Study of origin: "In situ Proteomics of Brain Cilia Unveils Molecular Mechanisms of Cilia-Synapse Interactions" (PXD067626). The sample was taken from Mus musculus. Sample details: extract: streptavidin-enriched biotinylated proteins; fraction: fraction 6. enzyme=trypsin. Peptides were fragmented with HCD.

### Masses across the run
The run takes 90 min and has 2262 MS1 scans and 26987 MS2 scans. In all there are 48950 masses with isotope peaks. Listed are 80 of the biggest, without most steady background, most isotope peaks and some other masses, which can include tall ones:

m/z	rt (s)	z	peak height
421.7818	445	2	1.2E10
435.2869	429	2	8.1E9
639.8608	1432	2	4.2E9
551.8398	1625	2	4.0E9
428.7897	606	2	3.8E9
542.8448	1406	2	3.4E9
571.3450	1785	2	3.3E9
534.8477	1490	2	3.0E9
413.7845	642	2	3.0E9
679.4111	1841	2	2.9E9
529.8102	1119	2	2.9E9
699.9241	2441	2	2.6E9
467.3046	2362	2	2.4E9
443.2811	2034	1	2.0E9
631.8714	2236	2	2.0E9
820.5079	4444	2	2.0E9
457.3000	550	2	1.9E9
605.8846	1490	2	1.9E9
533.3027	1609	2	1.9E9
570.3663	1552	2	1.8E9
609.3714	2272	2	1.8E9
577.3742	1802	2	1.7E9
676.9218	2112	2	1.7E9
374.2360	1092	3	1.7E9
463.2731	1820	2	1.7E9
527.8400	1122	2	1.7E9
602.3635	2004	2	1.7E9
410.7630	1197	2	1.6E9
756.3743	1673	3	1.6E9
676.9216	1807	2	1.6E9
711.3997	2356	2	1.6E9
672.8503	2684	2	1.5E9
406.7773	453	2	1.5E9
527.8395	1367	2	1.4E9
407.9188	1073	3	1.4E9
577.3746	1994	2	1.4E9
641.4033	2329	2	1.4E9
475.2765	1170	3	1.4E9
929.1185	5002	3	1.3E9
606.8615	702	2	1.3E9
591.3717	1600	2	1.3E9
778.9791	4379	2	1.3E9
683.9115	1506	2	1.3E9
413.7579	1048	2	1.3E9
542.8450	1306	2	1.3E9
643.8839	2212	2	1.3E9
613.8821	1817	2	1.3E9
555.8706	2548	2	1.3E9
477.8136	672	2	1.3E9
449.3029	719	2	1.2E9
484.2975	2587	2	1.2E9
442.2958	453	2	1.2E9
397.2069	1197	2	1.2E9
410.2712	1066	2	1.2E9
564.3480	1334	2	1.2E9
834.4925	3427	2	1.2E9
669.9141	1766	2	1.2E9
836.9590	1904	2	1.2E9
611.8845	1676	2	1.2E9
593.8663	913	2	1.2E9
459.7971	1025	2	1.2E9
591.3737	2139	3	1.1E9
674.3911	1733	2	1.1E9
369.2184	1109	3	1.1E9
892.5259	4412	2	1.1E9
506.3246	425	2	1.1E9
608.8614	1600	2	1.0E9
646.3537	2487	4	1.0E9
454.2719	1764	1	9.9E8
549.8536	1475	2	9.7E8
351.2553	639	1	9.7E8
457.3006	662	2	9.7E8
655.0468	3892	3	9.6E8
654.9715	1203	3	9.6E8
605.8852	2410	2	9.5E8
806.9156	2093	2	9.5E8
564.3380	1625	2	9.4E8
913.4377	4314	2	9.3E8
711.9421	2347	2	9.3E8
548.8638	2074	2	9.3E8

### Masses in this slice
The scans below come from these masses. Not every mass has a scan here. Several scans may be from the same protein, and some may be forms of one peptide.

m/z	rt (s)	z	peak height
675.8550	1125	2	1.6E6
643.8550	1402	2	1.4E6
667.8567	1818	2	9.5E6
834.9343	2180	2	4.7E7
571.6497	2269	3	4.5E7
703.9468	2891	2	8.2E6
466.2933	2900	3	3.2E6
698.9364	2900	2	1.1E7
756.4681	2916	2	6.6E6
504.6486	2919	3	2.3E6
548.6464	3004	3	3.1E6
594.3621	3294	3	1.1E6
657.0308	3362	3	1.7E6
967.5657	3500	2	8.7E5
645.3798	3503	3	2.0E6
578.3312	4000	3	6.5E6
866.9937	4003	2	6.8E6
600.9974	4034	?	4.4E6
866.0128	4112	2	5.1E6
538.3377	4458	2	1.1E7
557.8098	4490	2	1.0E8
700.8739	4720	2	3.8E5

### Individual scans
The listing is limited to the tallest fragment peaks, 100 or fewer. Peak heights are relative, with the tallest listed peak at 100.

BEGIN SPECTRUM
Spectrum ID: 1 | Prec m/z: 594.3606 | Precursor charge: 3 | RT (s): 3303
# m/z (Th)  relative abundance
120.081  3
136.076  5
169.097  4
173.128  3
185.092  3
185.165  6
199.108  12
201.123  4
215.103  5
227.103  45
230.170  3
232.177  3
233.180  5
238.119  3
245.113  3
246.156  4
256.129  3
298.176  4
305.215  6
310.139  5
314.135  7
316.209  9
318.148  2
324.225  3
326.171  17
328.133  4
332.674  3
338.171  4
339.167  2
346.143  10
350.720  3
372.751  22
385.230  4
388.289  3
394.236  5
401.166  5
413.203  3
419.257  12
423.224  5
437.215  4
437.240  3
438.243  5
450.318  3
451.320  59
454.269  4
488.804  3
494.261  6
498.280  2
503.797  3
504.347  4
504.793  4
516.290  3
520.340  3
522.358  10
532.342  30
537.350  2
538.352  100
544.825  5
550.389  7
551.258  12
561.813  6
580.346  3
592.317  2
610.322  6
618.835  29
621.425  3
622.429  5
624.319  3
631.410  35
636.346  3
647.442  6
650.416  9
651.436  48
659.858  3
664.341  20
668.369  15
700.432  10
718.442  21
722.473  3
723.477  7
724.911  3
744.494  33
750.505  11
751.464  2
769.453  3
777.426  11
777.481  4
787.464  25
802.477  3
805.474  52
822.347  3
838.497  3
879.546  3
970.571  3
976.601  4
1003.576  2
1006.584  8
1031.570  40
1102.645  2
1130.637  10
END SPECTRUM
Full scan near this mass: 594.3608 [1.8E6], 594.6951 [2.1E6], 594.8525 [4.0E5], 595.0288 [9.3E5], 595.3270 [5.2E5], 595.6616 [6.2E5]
Candidate sequences:
  (tmtpro)-NIVSSPEVISK(tmtpro) (very high)
Source protein: Cullin-9 (Cul9, Q80TT8)
Interpreted peaks:
m/z 173.128: int. IS-CO
m/z 185.092: int. SP
m/z 199.108: int. PE-CO
m/z 201.123: int. IS
m/z 227.103: int. PE
m/z 305.215: whole tag
m/z 314.135: int. SPE
m/z 326.171: int. PEV
m/z 401.166: int. SSPE
m/z 413.203: int. SPEV
m/z 419.257: b1
m/z 451.320: y1
m/z 488.804: y6(2+)
m/z 504.347: a2
m/z 520.340: y2-H2O
m/z 532.342: b2
m/z 538.352: y2
m/z 631.410: b3
m/z 651.436: y3
m/z 700.432: b4-H2O
m/z 718.442: b4
m/z 750.505: y4
m/z 777.481: a5
m/z 787.464: b5-H2O
m/z 805.474: b5
m/z 879.546: y5
m/z 976.601: y6
m/z 1003.576: a7
m/z 1031.570: b7
m/z 1102.645: a8
m/z 1130.637: b8

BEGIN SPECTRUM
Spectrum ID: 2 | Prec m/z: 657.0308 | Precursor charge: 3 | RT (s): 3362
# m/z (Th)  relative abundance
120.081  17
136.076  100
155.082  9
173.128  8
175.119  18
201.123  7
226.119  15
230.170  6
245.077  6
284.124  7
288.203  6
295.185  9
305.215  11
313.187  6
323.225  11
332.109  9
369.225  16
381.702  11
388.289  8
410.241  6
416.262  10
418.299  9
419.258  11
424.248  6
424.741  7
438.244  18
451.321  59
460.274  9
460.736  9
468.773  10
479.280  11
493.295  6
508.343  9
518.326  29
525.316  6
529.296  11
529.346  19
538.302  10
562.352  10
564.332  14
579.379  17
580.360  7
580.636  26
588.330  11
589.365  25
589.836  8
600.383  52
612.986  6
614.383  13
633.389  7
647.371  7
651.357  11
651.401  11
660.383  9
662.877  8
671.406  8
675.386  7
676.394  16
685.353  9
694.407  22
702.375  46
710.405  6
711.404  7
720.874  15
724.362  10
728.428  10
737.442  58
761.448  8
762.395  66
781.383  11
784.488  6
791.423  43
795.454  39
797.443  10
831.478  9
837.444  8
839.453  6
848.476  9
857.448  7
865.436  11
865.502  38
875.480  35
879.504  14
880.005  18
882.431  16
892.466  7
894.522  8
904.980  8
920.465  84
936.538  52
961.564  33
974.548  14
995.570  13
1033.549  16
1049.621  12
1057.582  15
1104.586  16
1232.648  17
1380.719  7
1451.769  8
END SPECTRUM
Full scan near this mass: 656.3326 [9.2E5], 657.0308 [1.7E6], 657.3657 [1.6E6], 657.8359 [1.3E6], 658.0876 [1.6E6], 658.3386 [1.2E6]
Candidate sequences:
  (tmtpro)-NVASDEIAQHALQLR (very high)
Source protein: Mitochondrial disaggregase (Clpb, Q60649)
Interpreted peaks:
m/z 175.119: y1
m/z 288.203: y2
m/z 305.215: whole tag
m/z 313.187: int. IAQ
m/z 332.109: int. SDE
m/z 369.225: y6(2+)
m/z 416.262: y3
m/z 419.258: b1
m/z 424.741: y7-NH3(2+)
m/z 468.773: y8(2+)
m/z 518.326: b2
m/z 525.316: y9(2+)
m/z 529.346: y4
m/z 589.365: b3
m/z 589.836: y10(2+)
m/z 600.383: y5
m/z 651.357: p-NH3(3+)
m/z 676.394: b4
m/z 685.353: b10(2+)
m/z 720.874: b11(2+)
m/z 737.442: y6
m/z 791.423: b5
m/z 848.476: y7-NH3
m/z 865.502: y7
m/z 892.466: a6
m/z 920.465: b6
m/z 936.538: y8
m/z 1033.549: b7
m/z 1049.621: y9
m/z 1104.586: b8
m/z 1232.648: b9
m/z 1380.719: y12
m/z 1451.769: y13

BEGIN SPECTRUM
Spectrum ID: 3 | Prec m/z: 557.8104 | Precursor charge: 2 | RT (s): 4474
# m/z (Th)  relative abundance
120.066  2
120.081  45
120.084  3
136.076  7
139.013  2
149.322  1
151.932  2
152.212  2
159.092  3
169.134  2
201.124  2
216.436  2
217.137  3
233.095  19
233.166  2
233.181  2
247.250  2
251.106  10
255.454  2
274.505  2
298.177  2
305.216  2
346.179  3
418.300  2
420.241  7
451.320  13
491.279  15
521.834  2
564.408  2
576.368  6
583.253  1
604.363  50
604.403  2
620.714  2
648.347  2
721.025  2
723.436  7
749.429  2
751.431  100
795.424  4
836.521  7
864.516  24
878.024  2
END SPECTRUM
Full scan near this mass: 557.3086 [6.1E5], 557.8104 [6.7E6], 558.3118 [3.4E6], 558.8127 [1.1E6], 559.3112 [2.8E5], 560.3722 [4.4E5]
Candidate sequences:
  (tmtpro)-DAIFIMT (very high)
Source protein: Mitochondrial disaggregase (Clpb, Q60649)
Interpreted peaks:
m/z 120.066: y1
m/z 120.081: imm(F)
m/z 233.095: y2-H2O
m/z 251.106: y2
m/z 305.216: whole tag
m/z 346.179: y3-H2O
m/z 420.241: b1
m/z 491.279: b2
m/z 576.368: a3
m/z 604.363: b3
m/z 723.436: a4
m/z 751.431: b4
m/z 836.521: a5
m/z 864.516: b5

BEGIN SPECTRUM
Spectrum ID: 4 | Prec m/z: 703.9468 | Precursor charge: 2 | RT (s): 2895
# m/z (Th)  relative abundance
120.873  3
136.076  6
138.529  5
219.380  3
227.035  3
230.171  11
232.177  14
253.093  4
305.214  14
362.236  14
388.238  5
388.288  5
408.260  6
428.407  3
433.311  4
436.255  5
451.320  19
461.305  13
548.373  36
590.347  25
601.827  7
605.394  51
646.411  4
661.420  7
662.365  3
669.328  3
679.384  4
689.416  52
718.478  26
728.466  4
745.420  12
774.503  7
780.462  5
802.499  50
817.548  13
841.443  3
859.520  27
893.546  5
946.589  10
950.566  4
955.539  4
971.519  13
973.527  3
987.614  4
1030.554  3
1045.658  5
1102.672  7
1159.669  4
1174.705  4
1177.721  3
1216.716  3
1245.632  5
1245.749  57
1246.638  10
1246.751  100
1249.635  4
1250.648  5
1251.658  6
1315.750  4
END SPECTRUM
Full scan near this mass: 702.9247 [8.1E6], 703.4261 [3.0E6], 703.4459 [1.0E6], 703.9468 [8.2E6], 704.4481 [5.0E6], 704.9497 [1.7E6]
Candidate sequences:
  (tmtpro)-GVEVLGPK(tmtpro) (very high)
Source protein: Cullin-9 (Cul9, Q80TT8)
Interpreted peaks:
m/z 305.214: whole tag
m/z 362.236: b1
m/z 433.311: a2
m/z 451.320: y1
m/z 461.305: b2
m/z 548.373: y2
m/z 590.347: b3
m/z 605.394: y3
m/z 661.420: a4
m/z 689.416: b4
m/z 718.478: y4
m/z 774.503: a5
m/z 802.499: b5
m/z 817.548: y5
m/z 859.520: b6
m/z 946.589: y6
m/z 1045.658: y7

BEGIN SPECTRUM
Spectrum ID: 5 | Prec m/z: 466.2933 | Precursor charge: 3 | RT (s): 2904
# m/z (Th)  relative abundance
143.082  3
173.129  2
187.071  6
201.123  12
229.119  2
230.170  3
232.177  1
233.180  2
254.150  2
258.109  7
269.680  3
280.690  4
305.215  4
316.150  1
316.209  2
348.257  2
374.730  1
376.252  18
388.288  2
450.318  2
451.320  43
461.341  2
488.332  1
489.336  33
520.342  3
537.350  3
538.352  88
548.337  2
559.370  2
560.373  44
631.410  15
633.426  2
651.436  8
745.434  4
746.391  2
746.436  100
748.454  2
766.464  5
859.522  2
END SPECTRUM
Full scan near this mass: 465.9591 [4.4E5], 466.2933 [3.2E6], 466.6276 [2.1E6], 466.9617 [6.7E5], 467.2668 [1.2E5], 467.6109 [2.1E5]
Candidate sequences:
  (tmtpro)-AIAADLSK(tmtpro) (very high)
Source protein: Aldehyde dehydrogenase family 3 member A2 (Aldh3a2, P47740)
Interpreted peaks:
m/z 143.082: int. AA
m/z 173.129: int. LS-CO
m/z 187.071: int. AD
m/z 201.123: int. LS
m/z 229.119: int. DL
m/z 258.109: int. AAD
m/z 269.680: y2(2+)
m/z 305.215: whole tag
m/z 316.150: int. DLS
m/z 348.257: a1
m/z 374.730: y4-H2O(2+)
m/z 376.252: b1
m/z 451.320: y1
m/z 461.341: a2
m/z 489.336: b2
m/z 520.342: y2-H2O
m/z 538.352: y2
m/z 560.373: b3
m/z 631.410: b4
m/z 633.426: y3-H2O
m/z 651.436: y3
m/z 746.436: b5
m/z 748.454: y4-H2O
m/z 766.464: y4
m/z 859.522: b6

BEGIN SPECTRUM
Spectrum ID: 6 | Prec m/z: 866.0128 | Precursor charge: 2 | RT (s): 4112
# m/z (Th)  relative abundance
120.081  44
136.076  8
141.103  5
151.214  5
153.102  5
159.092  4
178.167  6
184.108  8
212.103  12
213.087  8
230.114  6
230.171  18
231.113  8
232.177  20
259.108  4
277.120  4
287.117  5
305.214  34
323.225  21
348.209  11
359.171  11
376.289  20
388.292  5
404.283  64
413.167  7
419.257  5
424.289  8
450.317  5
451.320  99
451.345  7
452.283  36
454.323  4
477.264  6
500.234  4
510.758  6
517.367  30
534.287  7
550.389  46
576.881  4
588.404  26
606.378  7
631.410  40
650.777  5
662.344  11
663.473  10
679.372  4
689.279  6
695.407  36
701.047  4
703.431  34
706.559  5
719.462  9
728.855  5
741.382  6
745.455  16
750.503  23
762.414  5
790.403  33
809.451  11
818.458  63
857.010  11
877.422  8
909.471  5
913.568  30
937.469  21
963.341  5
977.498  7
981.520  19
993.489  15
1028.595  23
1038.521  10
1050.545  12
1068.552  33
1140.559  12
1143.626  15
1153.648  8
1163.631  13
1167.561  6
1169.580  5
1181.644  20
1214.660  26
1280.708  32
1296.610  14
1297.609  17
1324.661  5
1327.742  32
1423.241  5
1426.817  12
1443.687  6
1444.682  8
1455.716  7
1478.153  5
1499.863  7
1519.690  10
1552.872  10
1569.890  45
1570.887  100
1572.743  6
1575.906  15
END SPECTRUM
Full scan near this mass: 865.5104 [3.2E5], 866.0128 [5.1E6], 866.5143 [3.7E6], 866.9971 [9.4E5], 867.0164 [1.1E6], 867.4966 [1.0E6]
Candidate sequences:
  (tmtpro)-VLADDYSIVK(tmtpro) (very high)
Source protein: Mitochondrial disaggregase (Clpb, Q60649)
Interpreted peaks:
m/z 136.076: imm(Y)
m/z 305.214: whole tag
m/z 376.289: a1
m/z 404.283: b1
m/z 451.320: y1
m/z 517.367: b2
m/z 550.389: y2
m/z 588.404: b3
m/z 663.473: y3
m/z 703.431: b4
m/z 750.503: y4
m/z 818.458: b5
m/z 857.010: p-H2O(2+)
m/z 913.568: y5
m/z 981.520: b6
m/z 1028.595: y6
m/z 1050.545: b7-H2O
m/z 1068.552: b7
m/z 1143.626: y7
m/z 1153.648: a8
m/z 1163.631: b8-H2O
m/z 1181.644: b8
m/z 1214.660: y8
m/z 1280.708: b9
m/z 1327.742: y9

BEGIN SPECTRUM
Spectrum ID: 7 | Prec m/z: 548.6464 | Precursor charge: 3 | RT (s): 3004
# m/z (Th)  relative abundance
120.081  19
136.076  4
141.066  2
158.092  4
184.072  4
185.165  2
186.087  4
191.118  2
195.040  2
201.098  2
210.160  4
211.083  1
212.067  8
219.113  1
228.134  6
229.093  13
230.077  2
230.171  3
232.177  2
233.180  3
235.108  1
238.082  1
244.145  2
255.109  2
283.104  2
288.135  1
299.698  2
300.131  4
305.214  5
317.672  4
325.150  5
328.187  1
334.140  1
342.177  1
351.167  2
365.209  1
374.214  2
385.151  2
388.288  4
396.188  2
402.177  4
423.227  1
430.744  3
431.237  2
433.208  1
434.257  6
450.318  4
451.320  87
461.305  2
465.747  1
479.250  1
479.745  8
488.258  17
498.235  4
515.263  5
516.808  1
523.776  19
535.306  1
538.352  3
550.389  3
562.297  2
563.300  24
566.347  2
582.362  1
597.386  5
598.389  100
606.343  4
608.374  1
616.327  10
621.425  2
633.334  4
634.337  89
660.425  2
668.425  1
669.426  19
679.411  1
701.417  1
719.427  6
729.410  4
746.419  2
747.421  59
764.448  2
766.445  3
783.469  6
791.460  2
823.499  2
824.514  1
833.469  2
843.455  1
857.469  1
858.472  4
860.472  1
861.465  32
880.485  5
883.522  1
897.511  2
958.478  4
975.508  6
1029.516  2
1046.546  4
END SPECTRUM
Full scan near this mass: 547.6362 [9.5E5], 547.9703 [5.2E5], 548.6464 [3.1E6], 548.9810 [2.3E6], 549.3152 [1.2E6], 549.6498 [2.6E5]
Candidate sequences:
  (tmtpro)-EEALNNAFK(tmtpro) (very high)
Source protein: ArfGAP with SH3 domain, ankyrin repeat and PH domain 2 (Asap2, E9PX52)
Interpreted peaks:
m/z 120.081: imm(F)
m/z 158.092: int. NA-CO
m/z 186.087: int. NA
m/z 191.118: int. AF-CO
m/z 201.098: int. NN-CO
m/z 219.113: int. AF
m/z 228.134: int. LN
m/z 229.093: int. NN
m/z 299.698: y2(2+)
m/z 300.131: int. NNA
m/z 305.214: whole tag
m/z 342.177: int. LNN
m/z 434.257: b1
m/z 451.320: y1
m/z 535.306: a2
m/z 563.300: b2
m/z 598.389: y2
m/z 606.343: a3
m/z 616.327: b3-H2O
m/z 634.337: b3
m/z 669.426: y3
m/z 719.427: a4
m/z 729.410: b4-H2O
m/z 747.421: b4
m/z 766.445: y4-NH3
m/z 783.469: y4
m/z 833.469: a5
m/z 843.455: b5-H2O
m/z 861.465: b5
m/z 880.485: y5-NH3
m/z 897.511: y5
m/z 958.478: b6-NH3
m/z 975.508: b6
m/z 1029.516: b7-NH3
m/z 1046.546: b7

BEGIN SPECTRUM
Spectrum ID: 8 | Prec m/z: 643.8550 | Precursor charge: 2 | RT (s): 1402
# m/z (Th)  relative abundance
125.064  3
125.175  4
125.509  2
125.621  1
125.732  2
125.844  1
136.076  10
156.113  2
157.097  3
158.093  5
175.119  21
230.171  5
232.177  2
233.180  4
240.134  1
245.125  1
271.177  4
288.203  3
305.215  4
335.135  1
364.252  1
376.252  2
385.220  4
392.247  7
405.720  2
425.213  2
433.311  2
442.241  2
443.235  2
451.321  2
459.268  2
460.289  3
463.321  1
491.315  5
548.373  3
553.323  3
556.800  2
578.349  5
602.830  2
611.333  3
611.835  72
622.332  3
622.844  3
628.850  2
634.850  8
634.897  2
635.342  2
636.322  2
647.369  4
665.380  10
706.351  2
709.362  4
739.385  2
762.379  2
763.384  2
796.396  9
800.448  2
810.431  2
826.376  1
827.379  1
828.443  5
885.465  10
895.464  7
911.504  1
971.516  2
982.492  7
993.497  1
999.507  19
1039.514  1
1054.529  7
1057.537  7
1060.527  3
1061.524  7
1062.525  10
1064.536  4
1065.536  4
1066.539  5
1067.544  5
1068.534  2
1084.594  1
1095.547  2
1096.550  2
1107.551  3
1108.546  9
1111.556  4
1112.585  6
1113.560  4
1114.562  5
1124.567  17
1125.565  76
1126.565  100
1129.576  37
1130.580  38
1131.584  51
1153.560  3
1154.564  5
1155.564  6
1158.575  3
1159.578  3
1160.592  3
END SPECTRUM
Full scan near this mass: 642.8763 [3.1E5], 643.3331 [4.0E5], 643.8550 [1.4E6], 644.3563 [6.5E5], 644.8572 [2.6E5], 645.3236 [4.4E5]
Candidate sequences:
  (tmtpro)-SVSSYGNIR (very high)
Source protein: Regulatory-associated protein of mTOR (Rptor, Q8K4Q0)
Interpreted peaks:
m/z 136.076: imm(Y)
m/z 158.093: y1-NH3
m/z 175.119: y1
m/z 271.177: y2-NH3
m/z 288.203: y2
m/z 305.215: whole tag
m/z 335.135: int. YGN
m/z 364.252: a1
m/z 385.220: y3-NH3
m/z 392.247: b1
m/z 442.241: y4-NH3
m/z 459.268: y4
m/z 463.321: a2
m/z 491.315: b2
m/z 578.349: b3
m/z 622.332: y5
m/z 634.850: p-H2O(2+)
m/z 635.342: p-NH3(2+)
m/z 647.369: b4-H2O
m/z 665.380: b4
m/z 709.362: y6
m/z 796.396: y7
m/z 800.448: a5
m/z 810.431: b5-H2O
m/z 828.443: b5
m/z 885.465: b6
m/z 895.464: y8
m/z 971.516: a7
m/z 999.507: b7
m/z 1084.594: a8
m/z 1112.585: b8

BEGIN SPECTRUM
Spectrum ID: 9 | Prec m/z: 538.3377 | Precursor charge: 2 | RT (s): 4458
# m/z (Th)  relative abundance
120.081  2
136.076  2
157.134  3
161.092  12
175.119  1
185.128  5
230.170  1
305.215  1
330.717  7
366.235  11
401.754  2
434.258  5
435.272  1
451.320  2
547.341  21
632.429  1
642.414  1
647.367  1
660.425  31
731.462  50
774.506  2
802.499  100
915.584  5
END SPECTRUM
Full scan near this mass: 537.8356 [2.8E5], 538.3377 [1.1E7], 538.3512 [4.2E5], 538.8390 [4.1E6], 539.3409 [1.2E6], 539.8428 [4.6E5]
Candidate sequences:
  (tmtpro)-EILAAIAA (very high)
Source protein: Aldehyde dehydrogenase family 3 member A2 (Aldh3a2, P47740)
Interpreted peaks:
m/z 157.134: int. LA-CO
m/z 161.092: y2
m/z 185.128: int. LA
m/z 305.215: whole tag
m/z 434.258: b1
m/z 547.341: b2
m/z 632.429: a3
m/z 642.414: y7
m/z 660.425: b3
m/z 731.462: b4
m/z 774.506: a5
m/z 802.499: b5
m/z 915.584: b6

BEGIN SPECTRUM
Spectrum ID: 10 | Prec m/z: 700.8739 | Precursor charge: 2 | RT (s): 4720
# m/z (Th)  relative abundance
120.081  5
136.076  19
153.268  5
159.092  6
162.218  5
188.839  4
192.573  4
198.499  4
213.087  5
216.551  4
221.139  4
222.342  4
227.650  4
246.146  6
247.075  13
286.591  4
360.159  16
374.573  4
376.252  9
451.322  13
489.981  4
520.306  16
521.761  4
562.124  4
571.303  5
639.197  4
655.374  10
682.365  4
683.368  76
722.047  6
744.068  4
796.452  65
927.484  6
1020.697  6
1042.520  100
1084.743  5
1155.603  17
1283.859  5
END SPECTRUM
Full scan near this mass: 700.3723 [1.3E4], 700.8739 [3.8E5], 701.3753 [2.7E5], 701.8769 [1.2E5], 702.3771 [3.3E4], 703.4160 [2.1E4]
Candidate sequences:
  (tmtpro)-ASGYLMDLIN (very high)
Source protein: Exocyst complex component 6 (Exoc6, Q8R313)
Interpreted peaks:
m/z 136.076: imm(Y)
m/z 246.146: y2
m/z 247.075: int. MD
m/z 360.159: int. LMD
m/z 376.252: b1
m/z 520.306: b3
m/z 655.374: a4
m/z 683.368: b4
m/z 796.452: b5
m/z 927.484: b6
m/z 1042.520: b7
m/z 1155.603: b8

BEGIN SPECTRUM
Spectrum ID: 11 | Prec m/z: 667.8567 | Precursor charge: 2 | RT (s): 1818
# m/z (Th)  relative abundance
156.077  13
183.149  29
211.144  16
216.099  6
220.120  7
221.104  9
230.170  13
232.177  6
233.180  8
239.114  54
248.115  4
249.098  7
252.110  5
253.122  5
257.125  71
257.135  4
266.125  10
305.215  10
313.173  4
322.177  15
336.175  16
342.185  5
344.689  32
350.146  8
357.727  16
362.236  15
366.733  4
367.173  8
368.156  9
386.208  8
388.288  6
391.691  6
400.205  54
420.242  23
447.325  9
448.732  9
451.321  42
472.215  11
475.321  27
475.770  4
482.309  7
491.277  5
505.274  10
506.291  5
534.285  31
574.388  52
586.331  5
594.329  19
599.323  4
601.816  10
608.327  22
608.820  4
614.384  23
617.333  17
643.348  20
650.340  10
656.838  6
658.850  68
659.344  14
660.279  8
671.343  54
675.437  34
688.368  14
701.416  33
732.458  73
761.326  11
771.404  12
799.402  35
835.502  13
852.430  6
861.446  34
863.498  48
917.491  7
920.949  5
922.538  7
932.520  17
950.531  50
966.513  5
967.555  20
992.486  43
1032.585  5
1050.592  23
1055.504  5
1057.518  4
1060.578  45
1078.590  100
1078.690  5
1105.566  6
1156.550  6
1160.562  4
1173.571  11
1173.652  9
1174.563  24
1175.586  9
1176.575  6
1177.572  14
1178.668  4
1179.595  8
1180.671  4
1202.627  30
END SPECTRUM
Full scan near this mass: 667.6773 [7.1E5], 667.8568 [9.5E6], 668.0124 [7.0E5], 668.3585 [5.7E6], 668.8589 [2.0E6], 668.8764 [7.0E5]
Candidate sequences:
  (tmtpro)-GLVTGMSQHT (very high)
Source protein: Exocyst complex component 6 (Exoc6, Q8R313)
Interpreted peaks:
m/z 216.099: int. SQ
m/z 239.114: y2-H2O
m/z 257.125: y2
m/z 266.125: int. QH
m/z 305.215: whole tag
m/z 362.236: b1
m/z 367.173: y3-H2O
m/z 368.156: y3-NH3
m/z 447.325: a2
m/z 472.215: y4
m/z 475.321: b2
m/z 574.388: b3
m/z 599.323: b9-H2O(2+)
m/z 608.327: b9(2+)
m/z 658.850: p-H2O(2+)
m/z 659.344: p-NH3(2+)
m/z 660.279: y6
m/z 675.437: b4
m/z 732.458: b5
m/z 761.326: y7
m/z 835.502: a6
m/z 863.498: b6
m/z 922.538: a7
m/z 932.520: b7-H2O
m/z 950.531: b7
m/z 1050.592: a8
m/z 1060.578: b8-H2O
m/z 1078.590: b8

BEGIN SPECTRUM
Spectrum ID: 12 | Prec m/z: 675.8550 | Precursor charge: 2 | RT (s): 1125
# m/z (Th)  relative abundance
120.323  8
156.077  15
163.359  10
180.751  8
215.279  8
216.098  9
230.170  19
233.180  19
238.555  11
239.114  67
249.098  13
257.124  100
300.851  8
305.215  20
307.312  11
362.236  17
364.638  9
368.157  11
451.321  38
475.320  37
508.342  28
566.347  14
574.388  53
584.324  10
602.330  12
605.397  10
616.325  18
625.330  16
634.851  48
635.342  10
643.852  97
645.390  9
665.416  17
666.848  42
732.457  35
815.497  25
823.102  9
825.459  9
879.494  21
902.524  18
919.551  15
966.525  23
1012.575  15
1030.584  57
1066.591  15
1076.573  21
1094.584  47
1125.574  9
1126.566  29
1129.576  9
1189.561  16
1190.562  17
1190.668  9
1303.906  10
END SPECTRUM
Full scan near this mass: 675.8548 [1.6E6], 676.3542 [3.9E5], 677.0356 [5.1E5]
Against scan 11, the neutral mass is about 16.00 Da heavier. Shared peaks include that scan's b1, b2, b3, b5 and y2. Moved by the same mass, divided by the ion's charge: that scan's b6 to 879.494, b7 to 966.525, b8 to 1094.584, b9(2+) to 616.325.
Candidate sequences:
  (tmtpro)-GLVTGM(ox)SQHT (very high)
Source protein: Exocyst complex component 6 (Exoc6, Q8R313)
Interpreted peaks:
m/z 216.098: int. SQ
m/z 239.114: y2-H2O
m/z 257.124: y2
m/z 305.215: whole tag
m/z 362.236: b1
m/z 368.157: y3-NH3
m/z 475.320: b2
m/z 574.388: b3
m/z 616.325: b9(2+)
m/z 643.852: p-CH4SO(2+)
m/z 666.848: p-H2O(2+)
m/z 732.457: b5
m/z 815.497: b6-CH4SO
m/z 879.494: b6
m/z 902.524: b7-CH4SO
m/z 966.525: b7
m/z 1030.584: b8-CH4SO
m/z 1066.591: a8
m/z 1076.573: b8-H2O
m/z 1094.584: b8

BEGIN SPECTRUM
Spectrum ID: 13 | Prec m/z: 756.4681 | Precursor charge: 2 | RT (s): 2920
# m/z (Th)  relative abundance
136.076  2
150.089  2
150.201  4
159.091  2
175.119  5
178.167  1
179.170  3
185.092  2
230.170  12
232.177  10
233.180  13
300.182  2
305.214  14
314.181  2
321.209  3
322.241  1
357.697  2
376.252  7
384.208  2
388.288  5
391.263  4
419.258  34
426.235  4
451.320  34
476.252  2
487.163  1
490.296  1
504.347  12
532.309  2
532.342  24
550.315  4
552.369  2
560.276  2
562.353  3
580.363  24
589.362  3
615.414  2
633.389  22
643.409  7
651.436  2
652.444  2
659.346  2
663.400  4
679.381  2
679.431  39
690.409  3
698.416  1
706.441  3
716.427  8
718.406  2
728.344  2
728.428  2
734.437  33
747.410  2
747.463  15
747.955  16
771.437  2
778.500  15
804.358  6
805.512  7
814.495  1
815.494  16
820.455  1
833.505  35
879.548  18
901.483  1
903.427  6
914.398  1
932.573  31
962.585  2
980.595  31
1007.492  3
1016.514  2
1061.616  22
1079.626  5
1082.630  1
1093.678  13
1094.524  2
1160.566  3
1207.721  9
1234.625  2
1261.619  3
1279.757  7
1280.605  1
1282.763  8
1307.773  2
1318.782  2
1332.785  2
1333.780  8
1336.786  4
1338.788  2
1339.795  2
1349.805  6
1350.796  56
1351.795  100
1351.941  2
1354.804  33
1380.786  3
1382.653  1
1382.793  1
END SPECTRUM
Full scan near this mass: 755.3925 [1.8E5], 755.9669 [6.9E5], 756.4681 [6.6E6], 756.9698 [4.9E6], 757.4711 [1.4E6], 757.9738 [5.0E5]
Candidate sequences:
  (tmtpro)-NITTVVEK(tmtpro) (very high)
Source protein: Exocyst complex component 6 (Exoc6, Q8R313)
Interpreted peaks:
m/z 305.214: whole tag
m/z 391.263: a1
m/z 419.258: b1
m/z 451.320: y1
m/z 504.347: a2
m/z 532.342: b2
m/z 562.353: y2-H2O
m/z 580.363: y2
m/z 633.389: b3
m/z 679.431: y3
m/z 706.441: a4
m/z 716.427: b4-H2O
m/z 734.437: b4
m/z 747.463: p-H2O(2+)
m/z 747.955: p-NH3(2+)
m/z 778.500: y4
m/z 805.512: a5
m/z 815.494: b5-H2O
m/z 833.505: b5
m/z 879.548: y5
m/z 932.573: b6
m/z 962.585: y6-H2O
m/z 980.595: y6
m/z 1061.616: b7
m/z 1093.678: y7
Likely co-fragmented peptide: (tmtpro)-NAHSATTWSGQYVGGAEAR, 3+, precursor 756.38. Ions: y1 175.119, b2 490.296, y6 560.276, y7 659.346, y10 1007.492, y11 1094.524, y12 1280.605

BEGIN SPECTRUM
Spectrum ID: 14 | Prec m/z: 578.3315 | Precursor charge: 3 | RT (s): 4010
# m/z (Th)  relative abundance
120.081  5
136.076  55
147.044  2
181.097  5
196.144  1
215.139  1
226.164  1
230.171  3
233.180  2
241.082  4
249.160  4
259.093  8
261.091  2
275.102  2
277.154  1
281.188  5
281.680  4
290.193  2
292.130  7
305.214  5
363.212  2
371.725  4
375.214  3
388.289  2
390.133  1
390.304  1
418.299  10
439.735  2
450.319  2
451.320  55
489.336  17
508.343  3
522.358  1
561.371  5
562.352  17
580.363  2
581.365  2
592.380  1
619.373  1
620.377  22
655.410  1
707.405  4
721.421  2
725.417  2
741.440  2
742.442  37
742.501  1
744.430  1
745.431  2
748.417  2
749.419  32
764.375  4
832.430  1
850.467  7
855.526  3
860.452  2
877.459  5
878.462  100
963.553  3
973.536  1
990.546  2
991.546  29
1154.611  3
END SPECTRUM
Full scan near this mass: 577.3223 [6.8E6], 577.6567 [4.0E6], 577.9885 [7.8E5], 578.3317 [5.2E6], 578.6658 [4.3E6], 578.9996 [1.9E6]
Candidate sequences:
  (tmtpro)-LAMEEIYQK(tmtpro) (very high)
Source protein: Atlastin-2 (Atl2, Q6PA06)
Interpreted peaks:
m/z 136.076: imm(Y)
m/z 226.164: y1(2+)
m/z 241.082: int. EE-H2O
m/z 249.160: int. IY-CO
m/z 259.093: int. EE
m/z 261.091: int. ME
m/z 277.154: int. IY
m/z 281.680: y2-NH3(2+)
m/z 290.193: y2(2+)
m/z 292.130: int. YQ
m/z 305.214: whole tag
m/z 363.212: y3-NH3(2+)
m/z 371.725: y3(2+)
m/z 390.133: int. MEE
m/z 390.304: a1
m/z 418.299: b1
m/z 451.320: y1
m/z 489.336: b2
m/z 561.371: y2-H2O
m/z 562.352: y2-NH3
m/z 592.380: a3
m/z 620.377: b3
m/z 721.421: a4
m/z 725.417: y3-NH3
m/z 742.442: y3
m/z 749.419: b4
m/z 850.467: a5
m/z 855.526: y4
m/z 860.452: b5-H2O
m/z 878.462: b5
m/z 963.553: a6
m/z 973.536: b6-H2O
m/z 991.546: b6
m/z 1154.611: b7

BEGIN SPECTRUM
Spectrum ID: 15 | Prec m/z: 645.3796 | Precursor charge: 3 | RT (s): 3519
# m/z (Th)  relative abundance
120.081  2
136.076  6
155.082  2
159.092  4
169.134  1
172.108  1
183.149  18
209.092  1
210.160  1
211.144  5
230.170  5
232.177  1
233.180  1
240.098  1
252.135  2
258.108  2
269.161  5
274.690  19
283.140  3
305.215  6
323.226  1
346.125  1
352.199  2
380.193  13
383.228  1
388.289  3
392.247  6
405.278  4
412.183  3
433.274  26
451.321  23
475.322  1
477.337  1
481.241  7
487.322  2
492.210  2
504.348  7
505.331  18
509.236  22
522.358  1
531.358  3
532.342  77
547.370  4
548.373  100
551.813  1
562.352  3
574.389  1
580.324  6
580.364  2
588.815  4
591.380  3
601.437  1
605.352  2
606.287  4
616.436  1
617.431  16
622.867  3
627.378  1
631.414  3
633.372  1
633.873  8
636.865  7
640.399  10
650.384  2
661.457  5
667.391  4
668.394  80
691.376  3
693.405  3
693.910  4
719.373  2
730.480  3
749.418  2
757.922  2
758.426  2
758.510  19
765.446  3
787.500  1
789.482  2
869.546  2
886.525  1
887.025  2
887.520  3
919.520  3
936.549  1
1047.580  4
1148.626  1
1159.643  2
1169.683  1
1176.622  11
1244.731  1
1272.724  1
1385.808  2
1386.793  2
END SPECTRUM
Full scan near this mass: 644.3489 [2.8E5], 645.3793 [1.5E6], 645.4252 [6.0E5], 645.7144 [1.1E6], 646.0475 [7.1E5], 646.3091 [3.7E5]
Candidate sequences:
  (tmtpro)-SLYPPGQEPIPK(tmtpro) (very high)
Source protein: Transgelin-3 (Tagln3, Q9R1Q8)
Interpreted peaks:
m/z 136.076: imm(Y)
m/z 155.082: int. PG
m/z 183.149: int. PI-CO
m/z 211.144: int. PI
m/z 240.098: int. QE-H2O
m/z 252.135: int. PPG
m/z 258.108: int. QE
m/z 274.690: y2(2+)
m/z 283.140: int. PGQ
m/z 305.215: whole tag
m/z 380.193: int. PPGQ
m/z 392.247: b1
m/z 412.183: int. PGQE
m/z 451.321: y1
m/z 477.337: a2
m/z 487.322: b2-H2O
m/z 505.331: b2
m/z 509.236: int. PPGQE
m/z 548.373: y2
m/z 606.287: int. PPGQEP
m/z 633.873: y9(2+)
m/z 640.399: a3
m/z 650.384: b3-H2O
m/z 661.457: y3
m/z 668.394: b3
m/z 758.510: y4
m/z 765.446: b4
m/z 869.546: y5-H2O
m/z 919.520: b6
m/z 1047.580: b7
m/z 1148.626: a8
m/z 1169.683: y8
m/z 1176.622: b8

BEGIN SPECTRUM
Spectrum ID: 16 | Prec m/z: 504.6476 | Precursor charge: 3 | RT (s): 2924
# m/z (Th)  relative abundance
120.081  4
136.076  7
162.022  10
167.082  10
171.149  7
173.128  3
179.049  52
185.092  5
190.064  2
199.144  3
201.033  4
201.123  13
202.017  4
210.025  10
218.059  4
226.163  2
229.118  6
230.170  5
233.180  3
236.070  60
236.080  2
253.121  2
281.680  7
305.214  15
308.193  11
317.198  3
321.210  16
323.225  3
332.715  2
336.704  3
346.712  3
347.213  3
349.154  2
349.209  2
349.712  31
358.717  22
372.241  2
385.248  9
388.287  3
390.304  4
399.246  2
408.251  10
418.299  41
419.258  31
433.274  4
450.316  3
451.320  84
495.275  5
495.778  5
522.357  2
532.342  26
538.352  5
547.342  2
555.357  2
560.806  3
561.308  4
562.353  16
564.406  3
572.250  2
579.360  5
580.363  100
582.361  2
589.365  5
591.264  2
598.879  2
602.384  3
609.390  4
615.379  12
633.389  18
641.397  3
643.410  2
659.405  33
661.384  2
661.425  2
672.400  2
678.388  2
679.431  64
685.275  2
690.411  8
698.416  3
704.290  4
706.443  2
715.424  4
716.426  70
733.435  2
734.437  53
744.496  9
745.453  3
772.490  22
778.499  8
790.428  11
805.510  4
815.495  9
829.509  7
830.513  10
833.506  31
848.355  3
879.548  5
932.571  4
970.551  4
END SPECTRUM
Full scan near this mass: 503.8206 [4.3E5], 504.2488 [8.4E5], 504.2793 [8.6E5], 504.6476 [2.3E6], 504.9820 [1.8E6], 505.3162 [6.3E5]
The same neutral mass as scan 13, at another charge and at about the same time. Recurring here: scan 13's b4, b5, b6, y1, y2, y3, y4 and y5.
Candidate sequences:
  (tmtpro)-NITTVVEK(tmtpro) (very high)
Source protein: Exocyst complex component 6 (Exoc6, Q8R313)
Interpreted peaks:
m/z 171.149: int. VV-CO
m/z 173.128: int. TV-CO
m/z 199.144: int. VV
m/z 201.123: int. TV
m/z 226.163: y1(2+)
m/z 229.118: int. VE
m/z 281.680: y2-H2O(2+)
m/z 305.214: whole tag
m/z 419.258: b1
m/z 451.320: y1
m/z 532.342: b2
m/z 547.342: y7(2+)
m/z 562.353: y2-H2O
m/z 580.363: y2
m/z 615.379: b3-H2O
m/z 633.389: b3
m/z 661.425: y3-H2O
m/z 679.431: y3
m/z 706.443: a4
m/z 716.426: b4-H2O
m/z 734.437: b4
m/z 778.499: y4
m/z 805.510: a5
m/z 815.495: b5-H2O
m/z 833.506: b5
m/z 879.548: y5
m/z 932.571: b6

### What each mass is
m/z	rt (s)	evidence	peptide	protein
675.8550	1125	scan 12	(tmtpro)-GLVTGM(ox)SQHT	Exoc6
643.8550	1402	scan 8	(tmtpro)-SVSSYGNIR	Rptor
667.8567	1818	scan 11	(tmtpro)-GLVTGMSQHT	Exoc6
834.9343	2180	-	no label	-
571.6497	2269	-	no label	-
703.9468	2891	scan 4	(tmtpro)-GVEVLGPK(tmtpro)	Cul9
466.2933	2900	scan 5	(tmtpro)-AIAADLSK(tmtpro)	Aldh3a2
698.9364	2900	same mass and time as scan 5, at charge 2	(tmtpro)-AIAADLSK(tmtpro)	Aldh3a2
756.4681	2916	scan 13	(tmtpro)-NITTVVEK(tmtpro)	Exoc6
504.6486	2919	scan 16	(tmtpro)-NITTVVEK(tmtpro)	Exoc6
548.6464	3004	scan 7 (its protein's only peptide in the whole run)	(tmtpro)-EEALNNAFK(tmtpro)	Asap2 (rests on one peptide)
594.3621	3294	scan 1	(tmtpro)-NIVSSPEVISK(tmtpro)	Cul9
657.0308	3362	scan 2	(tmtpro)-NVASDEIAQHALQLR	Clpb
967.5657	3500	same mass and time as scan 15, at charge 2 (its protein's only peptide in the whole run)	(tmtpro)-SLYPPGQEPIPK(tmtpro)	Tagln3 (rests on one peptide)
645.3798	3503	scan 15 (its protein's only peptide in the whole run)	(tmtpro)-SLYPPGQEPIPK(tmtpro)	Tagln3 (rests on one peptide)
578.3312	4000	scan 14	(tmtpro)-LAMEEIYQK(tmtpro)	Atl2
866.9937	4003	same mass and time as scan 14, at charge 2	(tmtpro)-LAMEEIYQK(tmtpro)	Atl2
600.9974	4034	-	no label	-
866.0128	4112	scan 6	(tmtpro)-VLADDYSIVK(tmtpro)	Clpb
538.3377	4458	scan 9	(tmtpro)-EILAAIAA	Aldh3a2
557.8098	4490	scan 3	(tmtpro)-DAIFIMT	Clpb
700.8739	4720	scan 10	(tmtpro)-ASGYLMDLIN	Exoc6

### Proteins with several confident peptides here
- Scans 1 and 4: 2 peptides of Cullin-9 (Cul9, Q80TT8). These scans cover residues 1294-1301 and 2135-2145 of its 2530 residues.
- Scans 2, 3 and 6: 3 peptides of Mitochondrial disaggregase (Clpb, Q60649). These scans cover residues 244-253, 458-464 and 466-480 of its 677 residues.
- Scans 5 and 9: 2 peptides of Aldehyde dehydrogenase family 3 member A2 (Aldh3a2, P47740). These scans cover residues 40-51 of its 484 residues.
- Scans 10, 11, 12, 13 and 16: 3 peptides of Exocyst complex component 6 (Exoc6, Q8R313). These scans cover residues 122-129, 627-636 and 793-802 of its 802 residues.